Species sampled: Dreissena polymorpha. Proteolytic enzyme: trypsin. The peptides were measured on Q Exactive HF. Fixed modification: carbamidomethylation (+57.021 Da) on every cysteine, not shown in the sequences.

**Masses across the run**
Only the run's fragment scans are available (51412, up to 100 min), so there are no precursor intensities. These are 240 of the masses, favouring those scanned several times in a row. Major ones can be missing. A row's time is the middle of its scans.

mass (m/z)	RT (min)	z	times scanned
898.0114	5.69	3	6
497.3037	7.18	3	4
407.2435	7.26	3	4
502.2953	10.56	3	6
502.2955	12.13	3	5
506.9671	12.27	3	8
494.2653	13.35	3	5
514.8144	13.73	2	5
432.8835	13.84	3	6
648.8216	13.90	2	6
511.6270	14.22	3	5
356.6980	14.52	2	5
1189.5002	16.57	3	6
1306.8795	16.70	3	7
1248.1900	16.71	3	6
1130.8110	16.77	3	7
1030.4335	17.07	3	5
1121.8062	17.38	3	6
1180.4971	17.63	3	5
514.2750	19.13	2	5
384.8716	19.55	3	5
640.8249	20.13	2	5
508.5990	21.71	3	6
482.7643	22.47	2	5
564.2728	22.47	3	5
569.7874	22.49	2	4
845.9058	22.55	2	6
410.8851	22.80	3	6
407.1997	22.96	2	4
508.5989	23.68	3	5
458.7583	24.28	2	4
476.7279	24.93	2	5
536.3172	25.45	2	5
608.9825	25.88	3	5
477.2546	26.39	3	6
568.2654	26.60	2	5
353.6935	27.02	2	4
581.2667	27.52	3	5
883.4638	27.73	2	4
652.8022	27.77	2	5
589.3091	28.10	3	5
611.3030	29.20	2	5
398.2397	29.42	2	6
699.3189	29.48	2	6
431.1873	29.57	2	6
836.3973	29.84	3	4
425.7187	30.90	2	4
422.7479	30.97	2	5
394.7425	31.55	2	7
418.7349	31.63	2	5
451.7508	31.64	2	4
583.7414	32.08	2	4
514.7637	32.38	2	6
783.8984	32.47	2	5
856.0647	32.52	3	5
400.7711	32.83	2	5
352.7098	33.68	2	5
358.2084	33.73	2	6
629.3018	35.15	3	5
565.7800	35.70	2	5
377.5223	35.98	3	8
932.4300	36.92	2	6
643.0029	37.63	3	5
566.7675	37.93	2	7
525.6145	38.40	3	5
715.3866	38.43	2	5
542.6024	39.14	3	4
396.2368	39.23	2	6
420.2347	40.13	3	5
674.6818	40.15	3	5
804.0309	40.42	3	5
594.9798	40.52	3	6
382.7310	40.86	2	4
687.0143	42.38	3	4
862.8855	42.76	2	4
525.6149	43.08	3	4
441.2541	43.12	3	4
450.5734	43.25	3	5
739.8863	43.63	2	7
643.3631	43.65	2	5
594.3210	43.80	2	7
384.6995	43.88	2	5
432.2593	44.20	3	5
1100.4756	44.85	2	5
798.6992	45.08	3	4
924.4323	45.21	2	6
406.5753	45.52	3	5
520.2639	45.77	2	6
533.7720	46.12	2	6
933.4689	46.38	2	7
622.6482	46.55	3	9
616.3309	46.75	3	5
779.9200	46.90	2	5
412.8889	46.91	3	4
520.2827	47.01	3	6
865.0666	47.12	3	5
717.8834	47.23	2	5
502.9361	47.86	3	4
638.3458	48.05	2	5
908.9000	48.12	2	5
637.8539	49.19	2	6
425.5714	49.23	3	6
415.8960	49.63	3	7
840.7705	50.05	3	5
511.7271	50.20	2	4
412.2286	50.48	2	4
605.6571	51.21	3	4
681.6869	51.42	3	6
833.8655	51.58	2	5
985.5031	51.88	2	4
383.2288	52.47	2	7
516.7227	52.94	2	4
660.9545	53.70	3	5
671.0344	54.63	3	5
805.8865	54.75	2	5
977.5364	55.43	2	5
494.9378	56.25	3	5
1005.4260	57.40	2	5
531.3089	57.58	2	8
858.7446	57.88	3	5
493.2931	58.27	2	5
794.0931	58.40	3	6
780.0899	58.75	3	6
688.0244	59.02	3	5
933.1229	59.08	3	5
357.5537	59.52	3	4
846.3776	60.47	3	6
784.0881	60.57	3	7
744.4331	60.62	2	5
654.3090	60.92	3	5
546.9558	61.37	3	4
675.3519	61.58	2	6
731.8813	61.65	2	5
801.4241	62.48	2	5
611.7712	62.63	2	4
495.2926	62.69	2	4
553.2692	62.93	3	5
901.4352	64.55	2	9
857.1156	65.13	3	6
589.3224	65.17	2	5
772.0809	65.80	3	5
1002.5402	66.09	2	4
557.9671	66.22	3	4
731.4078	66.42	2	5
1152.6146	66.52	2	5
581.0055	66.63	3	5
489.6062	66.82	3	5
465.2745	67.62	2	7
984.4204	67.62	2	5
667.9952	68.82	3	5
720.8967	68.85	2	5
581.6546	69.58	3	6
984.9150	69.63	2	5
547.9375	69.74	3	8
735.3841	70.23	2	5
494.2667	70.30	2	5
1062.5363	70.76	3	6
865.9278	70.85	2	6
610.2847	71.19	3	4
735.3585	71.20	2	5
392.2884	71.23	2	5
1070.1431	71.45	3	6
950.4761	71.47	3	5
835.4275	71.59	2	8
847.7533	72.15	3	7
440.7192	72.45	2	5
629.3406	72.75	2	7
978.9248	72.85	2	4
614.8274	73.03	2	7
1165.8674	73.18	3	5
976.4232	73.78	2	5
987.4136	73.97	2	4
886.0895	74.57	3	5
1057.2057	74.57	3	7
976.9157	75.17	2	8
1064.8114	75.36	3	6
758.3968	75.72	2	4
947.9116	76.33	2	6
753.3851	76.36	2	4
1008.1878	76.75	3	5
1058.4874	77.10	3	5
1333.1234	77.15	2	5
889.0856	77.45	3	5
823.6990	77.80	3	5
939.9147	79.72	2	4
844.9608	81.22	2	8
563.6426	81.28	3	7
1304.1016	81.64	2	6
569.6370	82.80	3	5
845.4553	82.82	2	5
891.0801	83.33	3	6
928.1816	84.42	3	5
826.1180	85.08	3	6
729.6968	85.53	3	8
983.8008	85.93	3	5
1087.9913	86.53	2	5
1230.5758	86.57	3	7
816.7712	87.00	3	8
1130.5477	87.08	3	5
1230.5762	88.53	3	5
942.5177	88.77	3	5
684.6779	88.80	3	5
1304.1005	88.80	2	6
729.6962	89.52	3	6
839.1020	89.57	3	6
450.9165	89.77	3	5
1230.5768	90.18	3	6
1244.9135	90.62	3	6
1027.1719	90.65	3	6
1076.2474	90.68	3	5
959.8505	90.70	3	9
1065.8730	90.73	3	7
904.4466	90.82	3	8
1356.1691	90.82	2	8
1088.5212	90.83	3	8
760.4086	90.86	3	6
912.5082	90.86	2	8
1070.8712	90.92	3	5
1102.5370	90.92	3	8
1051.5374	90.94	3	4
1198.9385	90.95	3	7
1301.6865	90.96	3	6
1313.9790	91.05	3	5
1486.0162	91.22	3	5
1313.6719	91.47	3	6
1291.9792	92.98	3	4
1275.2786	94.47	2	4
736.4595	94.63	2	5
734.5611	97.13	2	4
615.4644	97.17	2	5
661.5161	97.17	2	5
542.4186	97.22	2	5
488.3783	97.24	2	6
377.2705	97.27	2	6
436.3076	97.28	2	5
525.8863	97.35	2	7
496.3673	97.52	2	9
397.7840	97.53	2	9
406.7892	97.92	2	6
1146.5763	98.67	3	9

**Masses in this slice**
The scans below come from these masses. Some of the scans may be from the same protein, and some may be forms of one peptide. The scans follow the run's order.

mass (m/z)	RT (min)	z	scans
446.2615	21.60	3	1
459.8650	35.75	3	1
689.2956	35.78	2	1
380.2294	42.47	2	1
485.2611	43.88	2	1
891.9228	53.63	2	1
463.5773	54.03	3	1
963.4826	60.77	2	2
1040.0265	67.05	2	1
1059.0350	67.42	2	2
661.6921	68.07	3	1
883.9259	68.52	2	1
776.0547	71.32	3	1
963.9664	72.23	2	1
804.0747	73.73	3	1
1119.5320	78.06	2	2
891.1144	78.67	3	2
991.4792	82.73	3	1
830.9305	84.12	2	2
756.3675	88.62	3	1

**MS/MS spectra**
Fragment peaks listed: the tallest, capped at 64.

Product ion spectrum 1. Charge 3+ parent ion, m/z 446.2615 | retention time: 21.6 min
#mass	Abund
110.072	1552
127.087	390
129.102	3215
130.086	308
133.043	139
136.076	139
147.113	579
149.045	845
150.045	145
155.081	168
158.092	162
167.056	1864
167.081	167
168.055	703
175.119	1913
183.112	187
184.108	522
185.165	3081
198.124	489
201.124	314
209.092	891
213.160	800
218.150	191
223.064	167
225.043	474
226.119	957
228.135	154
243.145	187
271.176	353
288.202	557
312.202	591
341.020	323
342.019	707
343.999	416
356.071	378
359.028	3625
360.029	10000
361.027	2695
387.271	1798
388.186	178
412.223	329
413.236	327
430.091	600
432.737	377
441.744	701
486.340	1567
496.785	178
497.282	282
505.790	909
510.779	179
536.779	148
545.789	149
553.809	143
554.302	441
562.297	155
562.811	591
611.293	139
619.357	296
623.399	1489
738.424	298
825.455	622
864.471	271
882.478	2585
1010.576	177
Ions assigned:
* 175.119 = y1
* 288.202 = y2
* 387.271 = y3
* 486.340 = y4
* 623.399 = y5
* 312.202 = y5++
* 738.424 = y6
* 825.455 = y7
* 413.236 = y7++
* 882.478 = y8
* 441.744 = y8++
* 1010.576 = y9
* 505.790 = y9++
* 562.811 = y10++
* 619.357 = y11++
* 213.160 = b2
* 158.092 = y1-NH3
* 271.176 = y2-NH3
* 864.471 = y8-H2O
* 432.737 = y8-H2O++
* 496.785 = y9-H2O++
* 497.282 = y9-NH3++
* 553.809 = y10-H2O++
* 554.302 = y10-NH3++
* 185.165 = a2
* 110.072 = H immonium
First choice: VLNKGSDHVVLR
How sure: very strong
From: Serpin domain-containing protein (DPMN_055935, A0A9D4HR26)

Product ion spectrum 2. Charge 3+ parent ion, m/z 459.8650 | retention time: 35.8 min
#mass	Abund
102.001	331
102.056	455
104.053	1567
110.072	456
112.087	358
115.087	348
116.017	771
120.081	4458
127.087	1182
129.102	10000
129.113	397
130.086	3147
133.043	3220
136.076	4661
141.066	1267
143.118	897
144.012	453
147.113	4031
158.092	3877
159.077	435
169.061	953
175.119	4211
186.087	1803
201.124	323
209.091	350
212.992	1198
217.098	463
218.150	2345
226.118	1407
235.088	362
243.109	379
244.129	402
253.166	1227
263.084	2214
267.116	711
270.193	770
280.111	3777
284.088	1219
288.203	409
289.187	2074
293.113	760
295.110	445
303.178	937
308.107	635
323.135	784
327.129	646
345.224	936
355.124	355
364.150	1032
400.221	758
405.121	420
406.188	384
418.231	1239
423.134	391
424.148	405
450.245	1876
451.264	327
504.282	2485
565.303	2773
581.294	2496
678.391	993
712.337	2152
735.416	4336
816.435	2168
Ions assigned:
* 147.113 = y1
* 218.150 = y2
* 289.187 = y3
* 418.231 = y4
* 581.294 = y5
* 712.337 = y6
* 308.107 = b2
* 423.134 = b3
* 129.102 = y1-H2O
* 130.086 = y1-NH3
* 201.124 = y2-NH3
* 400.221 = y4-H2O
* 405.121 = b3-H2O
* 133.043 = a1
* 280.111 = a2
* 364.150 = internal-YEA
* 102.056 = E immonium
* 104.053 = M immonium
* 120.081 = F immonium
* 136.076 = Y immonium
First choice: CFDDKMYEAAK
How sure: very strong
From: Clathrin heavy chain (DPMN_010657, A0A9D4N2J7)
Probable co-eluting peptide: NAGINYIR (2+, m/z 460.75): y1 175.119, b2 186.087, b3 243.109, y2 288.203, y3 451.264, y5 678.391, y6 735.416

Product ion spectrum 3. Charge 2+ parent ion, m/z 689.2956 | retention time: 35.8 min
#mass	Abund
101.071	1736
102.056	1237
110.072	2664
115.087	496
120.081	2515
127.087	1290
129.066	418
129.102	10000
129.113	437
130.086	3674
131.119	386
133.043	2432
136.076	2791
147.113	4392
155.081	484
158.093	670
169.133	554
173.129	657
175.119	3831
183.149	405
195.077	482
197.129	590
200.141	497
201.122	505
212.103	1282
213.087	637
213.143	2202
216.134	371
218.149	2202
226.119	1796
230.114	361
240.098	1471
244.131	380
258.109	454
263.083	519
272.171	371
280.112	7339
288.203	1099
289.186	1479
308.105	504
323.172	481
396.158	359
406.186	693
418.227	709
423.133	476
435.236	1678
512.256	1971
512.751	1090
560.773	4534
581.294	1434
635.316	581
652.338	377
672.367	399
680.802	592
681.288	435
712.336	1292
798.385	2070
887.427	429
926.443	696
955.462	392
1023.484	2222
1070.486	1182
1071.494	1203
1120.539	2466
The same neutral mass as scan 2, at another charge and at about the same time. Recurring here: that scan's b2, b3, y1, y2, y3, y4, y5 and y6.
Ions assigned:
* 147.113 = y1
* 218.149 = y2
* 289.186 = y3
* 418.227 = y4
* 581.294 = y5
* 712.336 = y6
* 955.462 = y8
* 1070.486 = y9
* 308.105 = b2
* 423.133 = b3
* 129.102 = y1-H2O
* 130.086 = y1-NH3
* 200.141 = y2-H2O
* 201.122 = y2-NH3
* 133.043 = a1
* 280.112 = a2
* 102.056 = E immonium
* 120.081 = F immonium
* 136.076 = Y immonium
* 1071.494 = y9 iso1
First choice: CFDDKMYEAAK
How sure: very strong
From: Clathrin heavy chain (DPMN_010657, A0A9D4N2J7)

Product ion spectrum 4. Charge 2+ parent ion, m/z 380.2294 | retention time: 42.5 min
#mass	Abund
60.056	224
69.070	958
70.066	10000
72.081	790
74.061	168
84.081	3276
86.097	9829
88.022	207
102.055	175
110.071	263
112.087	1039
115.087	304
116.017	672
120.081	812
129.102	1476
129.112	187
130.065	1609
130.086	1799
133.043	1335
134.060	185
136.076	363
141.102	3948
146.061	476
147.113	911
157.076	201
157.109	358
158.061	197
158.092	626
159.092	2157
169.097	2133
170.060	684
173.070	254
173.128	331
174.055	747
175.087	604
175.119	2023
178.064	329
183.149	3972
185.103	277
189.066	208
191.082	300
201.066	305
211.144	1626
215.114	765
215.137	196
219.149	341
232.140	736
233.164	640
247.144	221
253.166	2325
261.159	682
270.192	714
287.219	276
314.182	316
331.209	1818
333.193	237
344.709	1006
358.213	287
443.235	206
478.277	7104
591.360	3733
Ions assigned:
* 175.119 = y1
* 232.140 = y2
* 331.209 = y3
* 478.277 = y4
* 591.360 = y5
* 344.709 = y6++
* 169.097 = b2
* 157.109 = y1-H2O
* 158.092 = y1-NH3
* 215.114 = y2-NH3
* 314.182 = y3-NH3
* 141.102 = a2
* 183.149 = internal-PL-CO
* 211.144 = internal-PL
* 219.149 = internal-FV-CO
* 233.164 = internal-LF-CO
* 247.144 = internal-FV
* 261.159 = internal-LF
* 358.213 = internal-PLF
* 70.066 = P immonium
* 72.081 = V immonium
* 86.097 = L/I immonium
* 112.087 = R-NH3 immonium
* 120.081 = F immonium
* 129.112 = R immonium
First choice: APLFVGR
How sure: very strong
From: Serpin domain-containing protein (DPMN_055935, A0A9D4HR26)

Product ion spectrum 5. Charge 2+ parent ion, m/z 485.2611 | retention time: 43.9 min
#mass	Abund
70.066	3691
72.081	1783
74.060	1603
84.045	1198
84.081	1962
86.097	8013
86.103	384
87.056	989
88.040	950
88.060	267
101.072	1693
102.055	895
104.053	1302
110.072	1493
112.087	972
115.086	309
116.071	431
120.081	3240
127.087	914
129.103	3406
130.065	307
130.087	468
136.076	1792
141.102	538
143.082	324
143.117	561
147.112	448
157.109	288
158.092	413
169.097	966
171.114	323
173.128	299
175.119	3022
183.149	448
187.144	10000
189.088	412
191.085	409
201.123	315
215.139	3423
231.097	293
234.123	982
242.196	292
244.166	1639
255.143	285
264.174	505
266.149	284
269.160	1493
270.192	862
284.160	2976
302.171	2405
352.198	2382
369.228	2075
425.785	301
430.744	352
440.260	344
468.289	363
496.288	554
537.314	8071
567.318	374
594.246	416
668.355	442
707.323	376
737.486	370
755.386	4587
Ions assigned:
* 175.119 = y1
* 369.228 = y3
* 440.260 = y4
* 537.314 = y5
* 269.160 = y5++
* 668.355 = y6
* 755.386 = y7
* 215.139 = b2
* 302.171 = b3
* 157.109 = y1-H2O
* 158.092 = y1-NH3
* 255.143 = y2-NH3
* 352.198 = y3-NH3
* 284.160 = b3-H2O
* 74.060 = a1
* 187.144 = a2
* 141.102 = internal-PA-CO
* 169.097 = internal-PA
* 173.128 = internal-LS-CO
* 201.123 = internal-LS
* 266.149 = internal-PAP
* 70.066 = P immonium
* 86.097 = L/I immonium
* 104.053 = M immonium
* 112.087 = R-NH3 immonium
First choice: TLSMPAPPR
How sure: very strong
From: a variant or close relative of Serpin domain-containing protein (DPMN_055935, A0A9D4HR26)

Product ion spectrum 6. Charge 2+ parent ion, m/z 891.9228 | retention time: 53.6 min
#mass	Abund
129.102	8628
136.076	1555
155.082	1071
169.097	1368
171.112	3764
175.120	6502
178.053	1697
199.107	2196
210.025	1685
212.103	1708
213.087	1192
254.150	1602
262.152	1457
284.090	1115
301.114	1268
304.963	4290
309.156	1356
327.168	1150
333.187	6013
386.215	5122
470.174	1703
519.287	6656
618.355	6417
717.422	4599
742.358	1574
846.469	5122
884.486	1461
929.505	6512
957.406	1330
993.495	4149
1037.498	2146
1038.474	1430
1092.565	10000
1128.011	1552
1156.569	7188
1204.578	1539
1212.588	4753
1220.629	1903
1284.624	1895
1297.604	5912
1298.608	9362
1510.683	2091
Ions assigned:
* 175.120 = y1
* 262.152 = y2
* 333.187 = y3
* 519.287 = y5
* 618.355 = y6
* 717.422 = y7
* 846.469 = y8
* 993.495 = y9
* 1156.569 = y10
* 1284.624 = y11
* 301.114 = b3
* 929.505 = y9-CH4SO
* 1092.565 = y10-CH4SO
* 1220.629 = y11-CH4SO
* 284.090 = b3-NH3
* 309.156 = internal-PTQ-H2O
* 327.168 = internal-PTQ
* 136.076 = Y immonium
First choice: ANDPTQYM[Oxidation]EVVSVASR
How sure: very strong
From: Clathrin heavy chain (DPMN_010657, A0A9D4N2J7)

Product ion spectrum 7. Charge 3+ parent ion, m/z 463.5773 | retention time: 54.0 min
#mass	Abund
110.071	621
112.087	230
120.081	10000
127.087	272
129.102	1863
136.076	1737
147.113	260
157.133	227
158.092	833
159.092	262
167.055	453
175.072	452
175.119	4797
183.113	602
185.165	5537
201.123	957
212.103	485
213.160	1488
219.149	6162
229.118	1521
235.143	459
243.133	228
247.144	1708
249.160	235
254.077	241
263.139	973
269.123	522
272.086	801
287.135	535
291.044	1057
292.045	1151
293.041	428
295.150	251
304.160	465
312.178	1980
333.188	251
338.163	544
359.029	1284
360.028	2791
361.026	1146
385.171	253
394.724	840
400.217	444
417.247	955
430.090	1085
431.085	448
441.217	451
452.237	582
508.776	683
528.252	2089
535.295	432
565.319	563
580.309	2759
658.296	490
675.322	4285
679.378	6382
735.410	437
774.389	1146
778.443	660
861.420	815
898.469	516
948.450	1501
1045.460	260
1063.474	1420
Ions assigned:
* 175.119 = y1
* 312.178 = y2
* 441.217 = y3
* 528.252 = y4
* 675.322 = y5
* 338.163 = y5++
* 774.389 = y6
* 861.420 = y7
* 948.450 = y8
* 1063.474 = y9
* 213.160 = b2
* 158.092 = y1-NH3
* 295.150 = y2-NH3
* 658.296 = y5-NH3
* 1045.460 = y9-H2O
* 185.165 = a2
* 175.072 = internal-SS
* 201.123 = internal-LD-CO
* 219.149 = internal-VF-CO
* 229.118 = internal-LD
* 247.144 = internal-VF
* 110.071 = H immonium
* 112.087 = R-NH3 immonium
* 120.081 = F immonium
First choice: IVLDSSVFSEHR
How sure: very strong
From: Clathrin heavy chain (DPMN_010657, A0A9D4N2J7)

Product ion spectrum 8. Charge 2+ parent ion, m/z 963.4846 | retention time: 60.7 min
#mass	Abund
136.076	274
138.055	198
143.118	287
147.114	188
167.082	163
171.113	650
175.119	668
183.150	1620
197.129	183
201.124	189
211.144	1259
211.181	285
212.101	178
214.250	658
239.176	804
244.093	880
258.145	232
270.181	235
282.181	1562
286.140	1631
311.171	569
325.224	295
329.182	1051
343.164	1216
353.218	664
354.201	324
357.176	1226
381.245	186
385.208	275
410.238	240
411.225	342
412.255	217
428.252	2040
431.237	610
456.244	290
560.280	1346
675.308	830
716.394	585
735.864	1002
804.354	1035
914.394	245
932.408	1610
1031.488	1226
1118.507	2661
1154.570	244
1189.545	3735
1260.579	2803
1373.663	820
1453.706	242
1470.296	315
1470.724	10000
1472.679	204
Ions assigned:
* 175.119 = y1
* 431.237 = y4
* 560.280 = y5
* 675.308 = y6
* 804.354 = y7
* 932.408 = y8
* 1031.488 = y9
* 1118.507 = y10
* 1189.545 = y11
* 1260.579 = y12
* 1373.663 = y13
* 1470.724 = y14
* 735.864 = y14++
* 171.113 = b2
* 286.140 = b3
* 343.164 = b4
* 456.244 = b5
* 914.394 = y8-H2O
* 1453.706 = y14-NH3
* 143.118 = a2
* 258.145 = a3
* 428.252 = a5
* 183.150 = internal-LP-CO
* 211.144 = internal-LP
* 244.093 = internal-ADG
* 282.181 = internal-PLA
* 329.182 = internal-AASV
* 353.218 = internal-PLAA
* 357.176 = internal-VQE
First choice: VADGLPLAASVQEDEQAGR
How sure: very strong
From: Vesicle-trafficking protein SEC22b (DPMN_148282, A0A9D4FBK0)

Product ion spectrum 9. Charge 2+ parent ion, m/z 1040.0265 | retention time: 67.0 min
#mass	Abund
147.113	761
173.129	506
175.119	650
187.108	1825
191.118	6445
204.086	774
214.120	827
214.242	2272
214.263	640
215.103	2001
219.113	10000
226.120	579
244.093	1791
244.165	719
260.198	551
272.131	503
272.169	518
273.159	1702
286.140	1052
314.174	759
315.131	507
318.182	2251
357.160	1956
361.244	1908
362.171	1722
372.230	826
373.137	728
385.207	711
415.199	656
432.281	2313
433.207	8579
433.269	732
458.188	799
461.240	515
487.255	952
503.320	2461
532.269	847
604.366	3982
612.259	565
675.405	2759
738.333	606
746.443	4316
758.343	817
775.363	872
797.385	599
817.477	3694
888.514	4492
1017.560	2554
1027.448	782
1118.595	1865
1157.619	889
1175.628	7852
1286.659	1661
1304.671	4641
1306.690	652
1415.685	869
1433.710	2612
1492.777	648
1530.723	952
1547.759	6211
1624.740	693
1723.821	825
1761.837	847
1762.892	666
Ions assigned:
* 147.113 = y1
* 260.198 = y2
* 361.244 = y3
* 432.281 = y4
* 503.320 = y5
* 604.366 = y6
* 675.405 = y7
* 746.443 = y8
* 817.477 = y9
* 888.514 = y10
* 1017.560 = y11
* 1118.595 = y12
* 1175.628 = y13
* 1304.671 = y14
* 1433.710 = y15
* 1547.759 = y16
* 1761.837 = y18
* 219.113 = b2
* 318.182 = b3
* 433.207 = b4
* 775.363 = b7
* 1157.619 = y13-H2O
* 1286.659 = y14-H2O
* 1530.723 = y16-NH3
* 415.199 = b4-H2O
* 758.343 = b7-NH3
* 191.118 = a2
* 187.108 = internal-VD-CO
* 214.120 = internal-VN
* 215.103 = internal-VD
* 244.093 = internal-NE
* 314.174 = internal-VDV
* 362.171 = internal-FVD
* 373.137 = internal-NEE
* 458.188 = internal-DVNE
* 461.240 = internal-FVDV
First choice: AFVDVNEEGTEAAAATAATIK
How sure: strong
From: a variant or close relative of Serpin domain-containing protein (DPMN_055935, A0A9D4HR26)

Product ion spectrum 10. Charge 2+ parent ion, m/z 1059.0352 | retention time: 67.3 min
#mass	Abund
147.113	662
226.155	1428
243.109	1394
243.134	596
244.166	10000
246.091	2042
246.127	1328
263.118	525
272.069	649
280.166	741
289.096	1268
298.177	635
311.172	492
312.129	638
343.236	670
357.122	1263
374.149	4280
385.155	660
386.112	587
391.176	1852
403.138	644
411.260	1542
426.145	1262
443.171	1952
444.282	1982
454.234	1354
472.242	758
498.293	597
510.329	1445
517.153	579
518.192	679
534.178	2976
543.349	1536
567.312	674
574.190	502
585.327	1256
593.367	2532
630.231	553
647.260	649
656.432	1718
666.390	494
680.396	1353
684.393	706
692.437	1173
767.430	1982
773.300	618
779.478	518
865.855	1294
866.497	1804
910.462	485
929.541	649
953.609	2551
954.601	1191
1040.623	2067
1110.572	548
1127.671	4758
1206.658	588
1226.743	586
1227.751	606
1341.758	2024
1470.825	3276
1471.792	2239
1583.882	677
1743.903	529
Ions assigned:
* 147.113 = y1
* 244.166 = y2
* 343.236 = y3
* 444.282 = y4
* 543.349 = y5
* 656.432 = y6
* 953.609 = y9
* 1040.623 = y10
* 1127.671 = y11
* 1226.743 = y12
* 1341.758 = y13
* 1470.825 = y14
* 1583.882 = y15
* 1743.903 = y16
* 246.091 = b2
* 374.149 = b3
* 534.178 = b4
* 647.260 = b5
* 226.155 = y2-H2O
* 357.122 = b3-NH3
* 517.153 = b4-NH3
* 630.231 = b5-NH3
* 243.109 = internal-NQ
* 243.134 = internal-IE
* 280.166 = internal-PTV-H2O
* 289.096 = internal-QC
* 298.177 = internal-PTV
* 403.138 = internal-NQC
* 411.260 = internal-PTVI
* 510.329 = internal-PTVIV
* 518.192 = internal-CIED
* 1227.751 = y12 iso1
First choice: MNQCIEDVSSPTVIVTVPK
How sure: very strong
From: Serpin domain-containing protein (DPMN_055935, A0A9D4HR26)

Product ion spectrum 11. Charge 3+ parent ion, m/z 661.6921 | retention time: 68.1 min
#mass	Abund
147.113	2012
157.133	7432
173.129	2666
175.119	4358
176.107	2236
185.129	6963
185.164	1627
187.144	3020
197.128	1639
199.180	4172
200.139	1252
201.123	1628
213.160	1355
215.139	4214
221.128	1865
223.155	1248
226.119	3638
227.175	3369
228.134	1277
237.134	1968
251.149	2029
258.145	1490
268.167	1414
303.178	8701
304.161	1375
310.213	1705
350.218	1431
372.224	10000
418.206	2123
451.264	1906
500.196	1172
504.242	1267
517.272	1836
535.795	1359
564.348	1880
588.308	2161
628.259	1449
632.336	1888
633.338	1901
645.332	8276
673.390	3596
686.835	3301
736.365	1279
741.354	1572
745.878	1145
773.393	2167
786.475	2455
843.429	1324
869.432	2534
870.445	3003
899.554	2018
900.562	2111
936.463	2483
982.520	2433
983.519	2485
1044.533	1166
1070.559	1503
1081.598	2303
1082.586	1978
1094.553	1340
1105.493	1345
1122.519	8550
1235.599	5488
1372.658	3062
Ions assigned:
* 175.119 = y1
* 303.178 = y3
* 418.206 = y4
* 517.272 = y5
* 588.308 = y6
* 645.332 = y7
* 773.393 = y8
* 936.463 = y9
* 1122.519 = y11
* 1235.599 = y12
* 1372.658 = y13
* 686.835 = y13++
* 736.365 = y14++
* 843.429 = y16++
* 185.129 = b2
* 1105.493 = y11-NH3
* 900.562 = b9-H2O
* 157.133 = a2
* 185.164 = internal-LV-CO
* 187.144 = internal-IT-CO
* 197.128 = internal-IT-H2O
* 213.160 = internal-LV
* 215.139 = internal-IT
* 223.155 = internal-HL-CO
* 228.134 = internal-GAV
* 237.134 = internal-VH
* 251.149 = internal-HL
* 350.218 = internal-LVH
* 451.264 = internal-TLVH
First choice: LAITLVHLGEYQGAVDGAR
How sure: very strong
From: Clathrin heavy chain (DPMN_010657, A0A9D4N2J7)

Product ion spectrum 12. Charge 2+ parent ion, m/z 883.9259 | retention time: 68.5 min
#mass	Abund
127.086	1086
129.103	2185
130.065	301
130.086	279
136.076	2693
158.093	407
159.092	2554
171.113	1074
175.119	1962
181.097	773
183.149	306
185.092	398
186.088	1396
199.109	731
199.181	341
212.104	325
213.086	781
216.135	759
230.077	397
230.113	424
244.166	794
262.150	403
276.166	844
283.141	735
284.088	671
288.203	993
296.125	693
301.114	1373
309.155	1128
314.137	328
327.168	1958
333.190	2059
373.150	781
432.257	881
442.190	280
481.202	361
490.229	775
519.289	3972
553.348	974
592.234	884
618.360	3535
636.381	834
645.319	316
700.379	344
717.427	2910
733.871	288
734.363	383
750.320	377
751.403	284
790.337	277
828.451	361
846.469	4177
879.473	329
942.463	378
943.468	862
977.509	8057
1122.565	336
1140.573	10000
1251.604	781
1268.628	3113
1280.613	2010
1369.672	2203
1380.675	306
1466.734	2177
Against scan 6, the neutral mass is about 15.99 Da lighter. The peaks in common include that scan's b3, y1, y2, y3, y5, y6, y7 and y8. Shifted by that mass: that scan's y9 to 977.509, y10 to 1140.573, y11 to 1268.628.
Ions assigned:
* 175.119 = y1
* 262.150 = y2
* 333.190 = y3
* 432.257 = y4
* 519.289 = y5
* 618.360 = y6
* 717.427 = y7
* 846.469 = y8
* 977.509 = y9
* 1140.573 = y10
* 1268.628 = y11
* 1369.672 = y12
* 1466.734 = y13
* 733.871 = y13++
* 186.088 = b2
* 301.114 = b3
* 790.337 = b7
* 828.451 = y8-H2O
* 1122.565 = y10-H2O
* 1251.604 = y11-NH3
* 284.088 = b3-NH3
* 481.202 = b5-H2O
* 158.093 = a2
* 171.113 = internal-VA
* 181.097 = internal-PT-H2O
* 185.092 = internal-DP-CO
* 199.109 = internal-PT
* 212.104 = internal-TQ-H2O
* 213.086 = internal-DP
* 230.077 = internal-ND
* 230.113 = internal-TQ
* 296.125 = internal-DPT-H2O
* 309.155 = internal-PTQ-H2O
* 314.137 = internal-DPT
* 327.168 = internal-PTQ
* 490.229 = internal-PTQY
* 136.076 = Y immonium
First choice: ANDPTQYMEVVSVASR
How sure: very strong
From: Clathrin heavy chain (DPMN_010657, A0A9D4N2J7)

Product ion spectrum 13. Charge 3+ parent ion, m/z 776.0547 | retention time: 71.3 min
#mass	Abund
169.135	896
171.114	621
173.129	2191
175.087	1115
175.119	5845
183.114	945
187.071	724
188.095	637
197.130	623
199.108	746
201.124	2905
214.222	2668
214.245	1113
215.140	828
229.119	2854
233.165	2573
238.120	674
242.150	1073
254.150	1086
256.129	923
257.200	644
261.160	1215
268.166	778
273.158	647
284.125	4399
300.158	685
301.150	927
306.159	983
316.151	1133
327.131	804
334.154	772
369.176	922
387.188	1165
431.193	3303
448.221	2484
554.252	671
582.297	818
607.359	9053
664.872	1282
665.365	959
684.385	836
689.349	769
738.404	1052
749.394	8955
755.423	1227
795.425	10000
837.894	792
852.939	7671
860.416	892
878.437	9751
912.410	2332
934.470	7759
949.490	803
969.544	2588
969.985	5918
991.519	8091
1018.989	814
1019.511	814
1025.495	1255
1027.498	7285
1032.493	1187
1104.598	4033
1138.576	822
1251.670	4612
Ions assigned:
* 175.119 = y1
* 607.359 = y10++
* 664.872 = y11++
* 738.404 = y12++
* 795.425 = y13++
* 852.939 = y14++
* 934.470 = y15++
* 969.985 = y16++
* 1027.498 = y17++
* 387.188 = b4
* 684.385 = y5-NH3
* 755.423 = y6-NH3
* 969.544 = y8-NH3
* 1018.989 = y17-NH3++
* 254.150 = b3-H2O
* 369.176 = b4-H2O
* 173.129 = internal-SI-CO
* 183.114 = internal-SI-H2O
* 187.071 = internal-DA
* 197.130 = internal-IT-H2O
* 201.124 = internal-SI
* 215.140 = internal-IT
* 229.119 = internal-ID
* 300.158 = internal-IDA
* 316.151 = internal-SID
First choice: ASIDAYDNFDNITLAQRLER with an M+1 precursor
How sure: strong
From: Clathrin heavy chain (DPMN_010657, A0A9D4N2J7)

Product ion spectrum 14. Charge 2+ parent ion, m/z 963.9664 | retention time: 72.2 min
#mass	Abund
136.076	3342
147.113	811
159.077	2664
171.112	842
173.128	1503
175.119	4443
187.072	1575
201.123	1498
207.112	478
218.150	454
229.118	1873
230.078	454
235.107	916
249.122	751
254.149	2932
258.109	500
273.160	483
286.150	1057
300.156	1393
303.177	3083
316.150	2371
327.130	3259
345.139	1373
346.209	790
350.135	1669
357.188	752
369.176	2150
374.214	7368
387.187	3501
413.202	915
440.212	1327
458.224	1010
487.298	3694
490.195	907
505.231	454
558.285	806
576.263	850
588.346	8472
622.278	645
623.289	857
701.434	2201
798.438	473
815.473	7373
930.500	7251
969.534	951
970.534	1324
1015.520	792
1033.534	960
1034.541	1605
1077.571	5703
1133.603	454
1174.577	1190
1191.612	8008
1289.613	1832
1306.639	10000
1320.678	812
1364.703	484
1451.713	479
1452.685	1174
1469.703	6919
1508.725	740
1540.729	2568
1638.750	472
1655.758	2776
Ions assigned:
* 175.119 = y1
* 303.177 = y2
* 374.214 = y3
* 487.298 = y4
* 588.346 = y5
* 701.434 = y6
* 815.473 = y7
* 930.500 = y8
* 1077.571 = y9
* 1191.612 = y10
* 1306.639 = y11
* 1469.703 = y12
* 1540.729 = y13
* 1655.758 = y14
* 159.077 = b2
* 387.187 = b4
* 458.224 = b5
* 286.150 = y2-NH3
* 357.188 = y3-NH3
* 798.438 = y7-NH3
* 1174.577 = y10-NH3
* 1289.613 = y11-NH3
* 1452.685 = y12-NH3
* 1638.750 = y14-NH3
* 254.149 = b3-H2O
* 369.176 = b4-H2O
* 440.212 = b5-H2O
* 173.128 = internal-SI-CO
* 187.072 = internal-DA
* 201.123 = internal-SI
* 207.112 = internal-AY-CO
* 229.118 = internal-ID
* 230.078 = internal-DN
* 235.107 = internal-AY
* 300.156 = internal-IDA
* 316.150 = internal-SID
* 350.135 = internal-DAY
* 136.076 = Y immonium
First choice: ASIDAYDNFDNITLAQR
How sure: very strong
From: Clathrin heavy chain (DPMN_010657, A0A9D4N2J7)

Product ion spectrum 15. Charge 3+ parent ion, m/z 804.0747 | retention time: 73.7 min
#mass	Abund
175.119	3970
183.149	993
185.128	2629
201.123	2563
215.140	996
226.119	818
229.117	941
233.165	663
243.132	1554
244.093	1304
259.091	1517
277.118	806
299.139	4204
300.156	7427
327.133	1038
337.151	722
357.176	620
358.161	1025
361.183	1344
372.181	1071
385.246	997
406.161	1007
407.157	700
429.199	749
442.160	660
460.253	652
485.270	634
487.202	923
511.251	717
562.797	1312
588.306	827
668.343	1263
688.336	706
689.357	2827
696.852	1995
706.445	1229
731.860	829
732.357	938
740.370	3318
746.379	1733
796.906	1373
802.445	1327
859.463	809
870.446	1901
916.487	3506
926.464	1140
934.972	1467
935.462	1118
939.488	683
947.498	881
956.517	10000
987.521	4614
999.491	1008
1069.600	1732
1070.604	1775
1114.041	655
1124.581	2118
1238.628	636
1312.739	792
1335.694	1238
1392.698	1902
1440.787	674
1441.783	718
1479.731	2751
Ions assigned:
* 175.119 = y1
* 361.183 = y3
* 460.253 = y4
* 588.306 = y5
* 689.357 = y6
* 802.445 = y7
* 916.487 = y8
* 987.521 = y9
* 1124.581 = y10
* 562.797 = y10++
* 1238.628 = y11
* 668.343 = y12++
* 1392.698 = y13
* 696.852 = y13++
* 1479.731 = y14
* 740.370 = y14++
* 796.906 = y15++
* 870.446 = y16++
* 934.972 = y17++
* 999.491 = y18++
* 185.128 = b2
* 300.156 = b3
* 688.336 = y13-NH3++
* 731.860 = y14-NH3++
* 926.464 = y17-NH3++
* 201.123 = internal-IS
* 215.140 = internal-IT
* 229.117 = internal-DL
* 243.132 = internal-LE
* 259.091 = internal-EE
* 277.118 = internal-EF
* 358.161 = internal-DLE
* 406.161 = internal-EEF
* 429.199 = internal-ADLE
* 487.202 = internal-DLEE
* 732.357 = y14-NH3++ iso1
First choice: LADLEEFISGPNHANITQVADR
How sure: very strong
From: Clathrin heavy chain (DPMN_010657, A0A9D4N2J7)

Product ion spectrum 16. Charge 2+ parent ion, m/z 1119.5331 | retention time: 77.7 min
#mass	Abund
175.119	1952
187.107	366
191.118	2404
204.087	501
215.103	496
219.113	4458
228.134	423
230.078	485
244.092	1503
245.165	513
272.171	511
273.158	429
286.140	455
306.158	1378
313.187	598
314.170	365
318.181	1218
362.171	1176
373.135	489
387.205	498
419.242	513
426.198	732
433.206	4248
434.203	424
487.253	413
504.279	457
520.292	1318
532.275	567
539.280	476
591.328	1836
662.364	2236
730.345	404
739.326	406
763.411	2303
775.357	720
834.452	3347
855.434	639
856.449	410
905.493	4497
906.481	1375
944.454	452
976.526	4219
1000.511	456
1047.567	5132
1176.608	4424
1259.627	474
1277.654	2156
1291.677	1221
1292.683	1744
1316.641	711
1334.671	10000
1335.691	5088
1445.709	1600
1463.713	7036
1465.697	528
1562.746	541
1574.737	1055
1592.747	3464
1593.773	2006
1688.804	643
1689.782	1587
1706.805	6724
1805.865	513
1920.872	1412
Ions assigned:
* 175.119 = y1
* 306.158 = y2
* 419.242 = y3
* 520.292 = y4
* 591.328 = y5
* 662.364 = y6
* 763.411 = y7
* 834.452 = y8
* 905.493 = y9
* 976.526 = y10
* 1047.567 = y11
* 1176.608 = y12
* 1277.654 = y13
* 1334.671 = y14
* 1463.713 = y15
* 1592.747 = y16
* 1706.805 = y17
* 1805.865 = y18
* 1920.872 = y19
* 219.113 = b2
* 318.181 = b3
* 433.206 = b4
* 532.275 = b5
* 775.357 = b7
* 1259.627 = y13-H2O
* 1316.641 = y14-H2O
* 1445.709 = y15-H2O
* 1574.737 = y16-H2O
* 1688.804 = y17-H2O
* 1689.782 = y17-NH3
* 191.118 = a2
* 504.279 = a5
* 187.107 = internal-VD-CO
* 215.103 = internal-VD
* 244.092 = internal-NE
* 314.170 = internal-VDV
* 362.171 = internal-FVD
* 373.135 = internal-NEE
First choice: AFVDVNEEGTEAAAATAATIMR
How sure: strong
From: Serpin domain-containing protein (DPMN_055935, A0A9D4HR26)

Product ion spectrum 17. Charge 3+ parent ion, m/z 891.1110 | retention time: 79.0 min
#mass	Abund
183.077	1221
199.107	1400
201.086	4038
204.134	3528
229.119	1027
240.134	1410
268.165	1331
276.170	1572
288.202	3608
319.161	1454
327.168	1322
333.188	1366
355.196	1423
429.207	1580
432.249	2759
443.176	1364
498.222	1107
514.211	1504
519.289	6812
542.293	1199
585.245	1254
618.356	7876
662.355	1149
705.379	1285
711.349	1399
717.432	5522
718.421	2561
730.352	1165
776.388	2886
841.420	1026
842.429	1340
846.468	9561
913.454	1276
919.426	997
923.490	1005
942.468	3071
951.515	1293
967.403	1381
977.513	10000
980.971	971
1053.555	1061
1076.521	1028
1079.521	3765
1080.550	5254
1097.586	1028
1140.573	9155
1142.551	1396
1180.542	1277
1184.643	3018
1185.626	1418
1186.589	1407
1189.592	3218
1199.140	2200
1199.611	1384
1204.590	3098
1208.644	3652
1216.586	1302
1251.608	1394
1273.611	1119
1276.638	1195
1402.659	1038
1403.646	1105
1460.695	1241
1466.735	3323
Ions assigned:
* 333.188 = y3
* 432.249 = y4
* 519.289 = y5
* 618.356 = y6
* 717.432 = y7
* 846.468 = y8
* 977.513 = y9
* 1140.573 = y10
* 1466.735 = y13
* 201.086 = b2
* 776.388 = b7
* 1204.590 = b11
* 1076.521 = b19++
* 1251.608 = y11-NH3
* 183.077 = b2-H2O
* 498.222 = b5-H2O
* 1186.589 = b11-H2O
* 199.107 = internal-PT
* 229.119 = internal-ID
* 327.168 = internal-PTQ
* 429.207 = internal-KAND
First choice: EAIDSFIKANDPTQYMEVVSVASR with an M+1 precursor
How sure: very strong
From: Clathrin heavy chain (DPMN_010657, A0A9D4N2J7)

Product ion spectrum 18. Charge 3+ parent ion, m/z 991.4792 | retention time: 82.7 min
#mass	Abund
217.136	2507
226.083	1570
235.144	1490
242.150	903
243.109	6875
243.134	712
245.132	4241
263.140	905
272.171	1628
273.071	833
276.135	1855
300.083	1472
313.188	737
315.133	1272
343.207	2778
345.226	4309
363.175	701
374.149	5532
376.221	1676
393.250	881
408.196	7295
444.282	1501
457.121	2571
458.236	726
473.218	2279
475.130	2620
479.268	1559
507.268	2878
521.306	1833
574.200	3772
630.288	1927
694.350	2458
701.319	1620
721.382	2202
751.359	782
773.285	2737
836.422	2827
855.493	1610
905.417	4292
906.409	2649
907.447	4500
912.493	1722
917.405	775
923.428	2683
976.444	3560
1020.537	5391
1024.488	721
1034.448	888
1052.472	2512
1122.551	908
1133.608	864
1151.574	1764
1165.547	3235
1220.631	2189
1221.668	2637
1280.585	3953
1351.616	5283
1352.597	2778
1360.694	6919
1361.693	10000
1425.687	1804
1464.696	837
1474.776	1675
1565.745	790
Ions assigned:
* 393.250 = y3
* 521.306 = y4
* 721.382 = y6
* 836.422 = y7
* 907.447 = y8
* 1020.537 = y9
* 1133.608 = y10
* 1220.631 = y11
* 243.109 = b2
* 374.149 = b3
* 473.218 = b4
* 376.221 = y3-NH3
* 226.083 = b2-NH3
First choice: NQMVSTLQFQSN[Deamidated]DQQSILADAEQFVK with an M+2 precursor
How sure: very weak
Next best: NQMVSTLQFQSNDQ[Deamidated]QSILADAEQFVK with an M+2 precursor, very weak; NQMVSTLQ[Deamidated]FQSNDQQSILADAEQFVK with an M+2 precursor, very weak; NQMVSTLQFQ[Deamidated]SNDQQSILADAEQFVK with an M+2 precursor, very weak
From: a variant or close relative of Serpin domain-containing protein (DPMN_055935, A0A9D4HR26), if the peptide is right

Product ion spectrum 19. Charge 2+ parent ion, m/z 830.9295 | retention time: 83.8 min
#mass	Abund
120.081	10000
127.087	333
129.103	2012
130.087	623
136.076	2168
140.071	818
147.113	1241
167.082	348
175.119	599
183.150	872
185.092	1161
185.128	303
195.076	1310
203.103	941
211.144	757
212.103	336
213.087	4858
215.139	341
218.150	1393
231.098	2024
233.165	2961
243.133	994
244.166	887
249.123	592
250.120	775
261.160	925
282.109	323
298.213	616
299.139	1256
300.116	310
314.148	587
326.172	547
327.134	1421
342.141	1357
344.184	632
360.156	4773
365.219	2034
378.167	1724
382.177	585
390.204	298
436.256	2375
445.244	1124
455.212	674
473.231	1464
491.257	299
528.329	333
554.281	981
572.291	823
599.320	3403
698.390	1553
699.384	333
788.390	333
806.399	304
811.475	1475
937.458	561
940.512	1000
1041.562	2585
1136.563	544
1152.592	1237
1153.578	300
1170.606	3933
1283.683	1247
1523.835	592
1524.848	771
Ions assigned:
* 147.113 = y1
* 218.150 = y2
* 365.219 = y3
* 436.256 = y4
* 599.320 = y5
* 698.390 = y6
* 811.475 = y7
* 940.512 = y8
* 1041.562 = y9
* 1170.606 = y10
* 1283.683 = y11
* 231.098 = b2
* 378.167 = b3
* 129.103 = y1-H2O
* 130.087 = y1-NH3
* 1152.592 = y10-H2O
* 1153.578 = y10-NH3
* 213.087 = b2-H2O
* 360.156 = b3-H2O
* 203.103 = a2
* 215.139 = internal-IE-CO
* 233.165 = internal-FI-CO
* 243.133 = internal-IE
* 249.123 = internal-TF
* 261.160 = internal-FI
* 326.172 = internal-IET-H2O
* 344.184 = internal-IET
* 382.177 = internal-YAF
* 390.204 = internal-FIE
* 120.081 = F immonium
* 136.076 = Y immonium
First choice: ETFIETELVYAFAK
How sure: very strong
From: Clathrin heavy chain (DPMN_010657, A0A9D4N2J7)

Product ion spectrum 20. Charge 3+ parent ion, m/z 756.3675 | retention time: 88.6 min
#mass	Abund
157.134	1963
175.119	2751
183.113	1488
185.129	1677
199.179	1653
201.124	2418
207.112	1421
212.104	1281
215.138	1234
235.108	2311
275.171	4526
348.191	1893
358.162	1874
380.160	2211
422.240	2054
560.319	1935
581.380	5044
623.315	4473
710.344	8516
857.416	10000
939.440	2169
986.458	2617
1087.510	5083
Ions assigned:
* 275.171 = y3
* 422.240 = y4
* 623.315 = y6
* 710.344 = y7
* 857.416 = y8
* 986.458 = y9
* 1087.510 = y10
* 185.129 = b2
* 348.191 = b3
* 939.440 = b8
* 201.124 = y2-NH3
* 157.134 = a2
* 207.112 = internal-AY-CO
* 235.108 = internal-AY
* 358.162 = internal-LED
First choice: LAYSFLEDLQTEFSSNFGAK
How sure: very strong
From: Vesicle-trafficking protein SEC22b (DPMN_148282, A0A9D4FBK0)

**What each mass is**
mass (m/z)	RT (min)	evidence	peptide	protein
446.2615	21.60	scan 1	VLNKGSDHVVLR	Serpin domain-containing protein (A0A9D4HR26)
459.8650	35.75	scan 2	CFDDKMYEAAK	Clathrin heavy chain (A0A9D4N2J7)
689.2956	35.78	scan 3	CFDDKMYEAAK	Clathrin heavy chain (A0A9D4N2J7)
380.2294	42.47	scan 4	APLFVGR	Serpin domain-containing protein (A0A9D4HR26)
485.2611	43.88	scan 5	TLSMPAPPR	a variant or close relative of Serpin domain-containing protein (A0A9D4HR26)
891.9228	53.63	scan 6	ANDPTQYM[Oxidation]EVVSVASR	Clathrin heavy chain (A0A9D4N2J7)
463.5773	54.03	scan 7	IVLDSSVFSEHR	Clathrin heavy chain (A0A9D4N2J7)
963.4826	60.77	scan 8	VADGLPLAASVQEDEQAGR	Vesicle-trafficking protein SEC22b (A0A9D4FBK0)
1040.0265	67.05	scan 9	AFVDVNEEGTEAAAATAATIK	a variant or close relative of Serpin domain-containing protein (A0A9D4HR26)
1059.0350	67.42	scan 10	MNQCIEDVSSPTVIVTVPK	Serpin domain-containing protein (A0A9D4HR26)
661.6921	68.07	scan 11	LAITLVHLGEYQGAVDGAR	Clathrin heavy chain (A0A9D4N2J7)
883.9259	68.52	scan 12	ANDPTQYMEVVSVASR	Clathrin heavy chain (A0A9D4N2J7)
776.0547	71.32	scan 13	ASIDAYDNFDNITLAQRLER with an M+1 precursor	Clathrin heavy chain (A0A9D4N2J7)
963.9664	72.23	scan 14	ASIDAYDNFDNITLAQR	Clathrin heavy chain (A0A9D4N2J7)
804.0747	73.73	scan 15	LADLEEFISGPNHANITQVADR	Clathrin heavy chain (A0A9D4N2J7)
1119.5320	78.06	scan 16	AFVDVNEEGTEAAAATAATIMR	Serpin domain-containing protein (A0A9D4HR26)
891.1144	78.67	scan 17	EAIDSFIKANDPTQYMEVVSVASR with an M+1 precursor	Clathrin heavy chain (A0A9D4N2J7)
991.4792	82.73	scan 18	NQMVSTLQFQSN[Deamidated]DQQSILADAEQFVK with an M+2 precursor (only a guess)	a variant or close relative of Serpin domain-containing protein (A0A9D4HR26), if the peptide is right
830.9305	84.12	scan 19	ETFIETELVYAFAK	Clathrin heavy chain (A0A9D4N2J7)
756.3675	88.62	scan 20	LAYSFLEDLQTEFSSNFGAK	Vesicle-trafficking protein SEC22b (A0A9D4FBK0)

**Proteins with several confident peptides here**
- Scans 1, 4, 5, 9, 10 and 16: 6 peptides of Serpin domain-containing protein (DPMN_055935, A0A9D4HR26) or of its close relatives. Scan 18 may belong here too.
- Scans 2, 3, 6, 7, 11, 12, 13, 14, 15, 17 and 19: 9 peptides of Clathrin heavy chain (DPMN_010657, A0A9D4N2J7). These scans cover residues 313-324, 425-448, 468-481, 485-517, 529-547 and 784-803 of its 974 residues.
- Scans 8 and 20: 2 peptides of Vesicle-trafficking protein SEC22b (DPMN_148282, A0A9D4FBK0). These scans cover residues 10-28 and 85-104 of its 217 residues.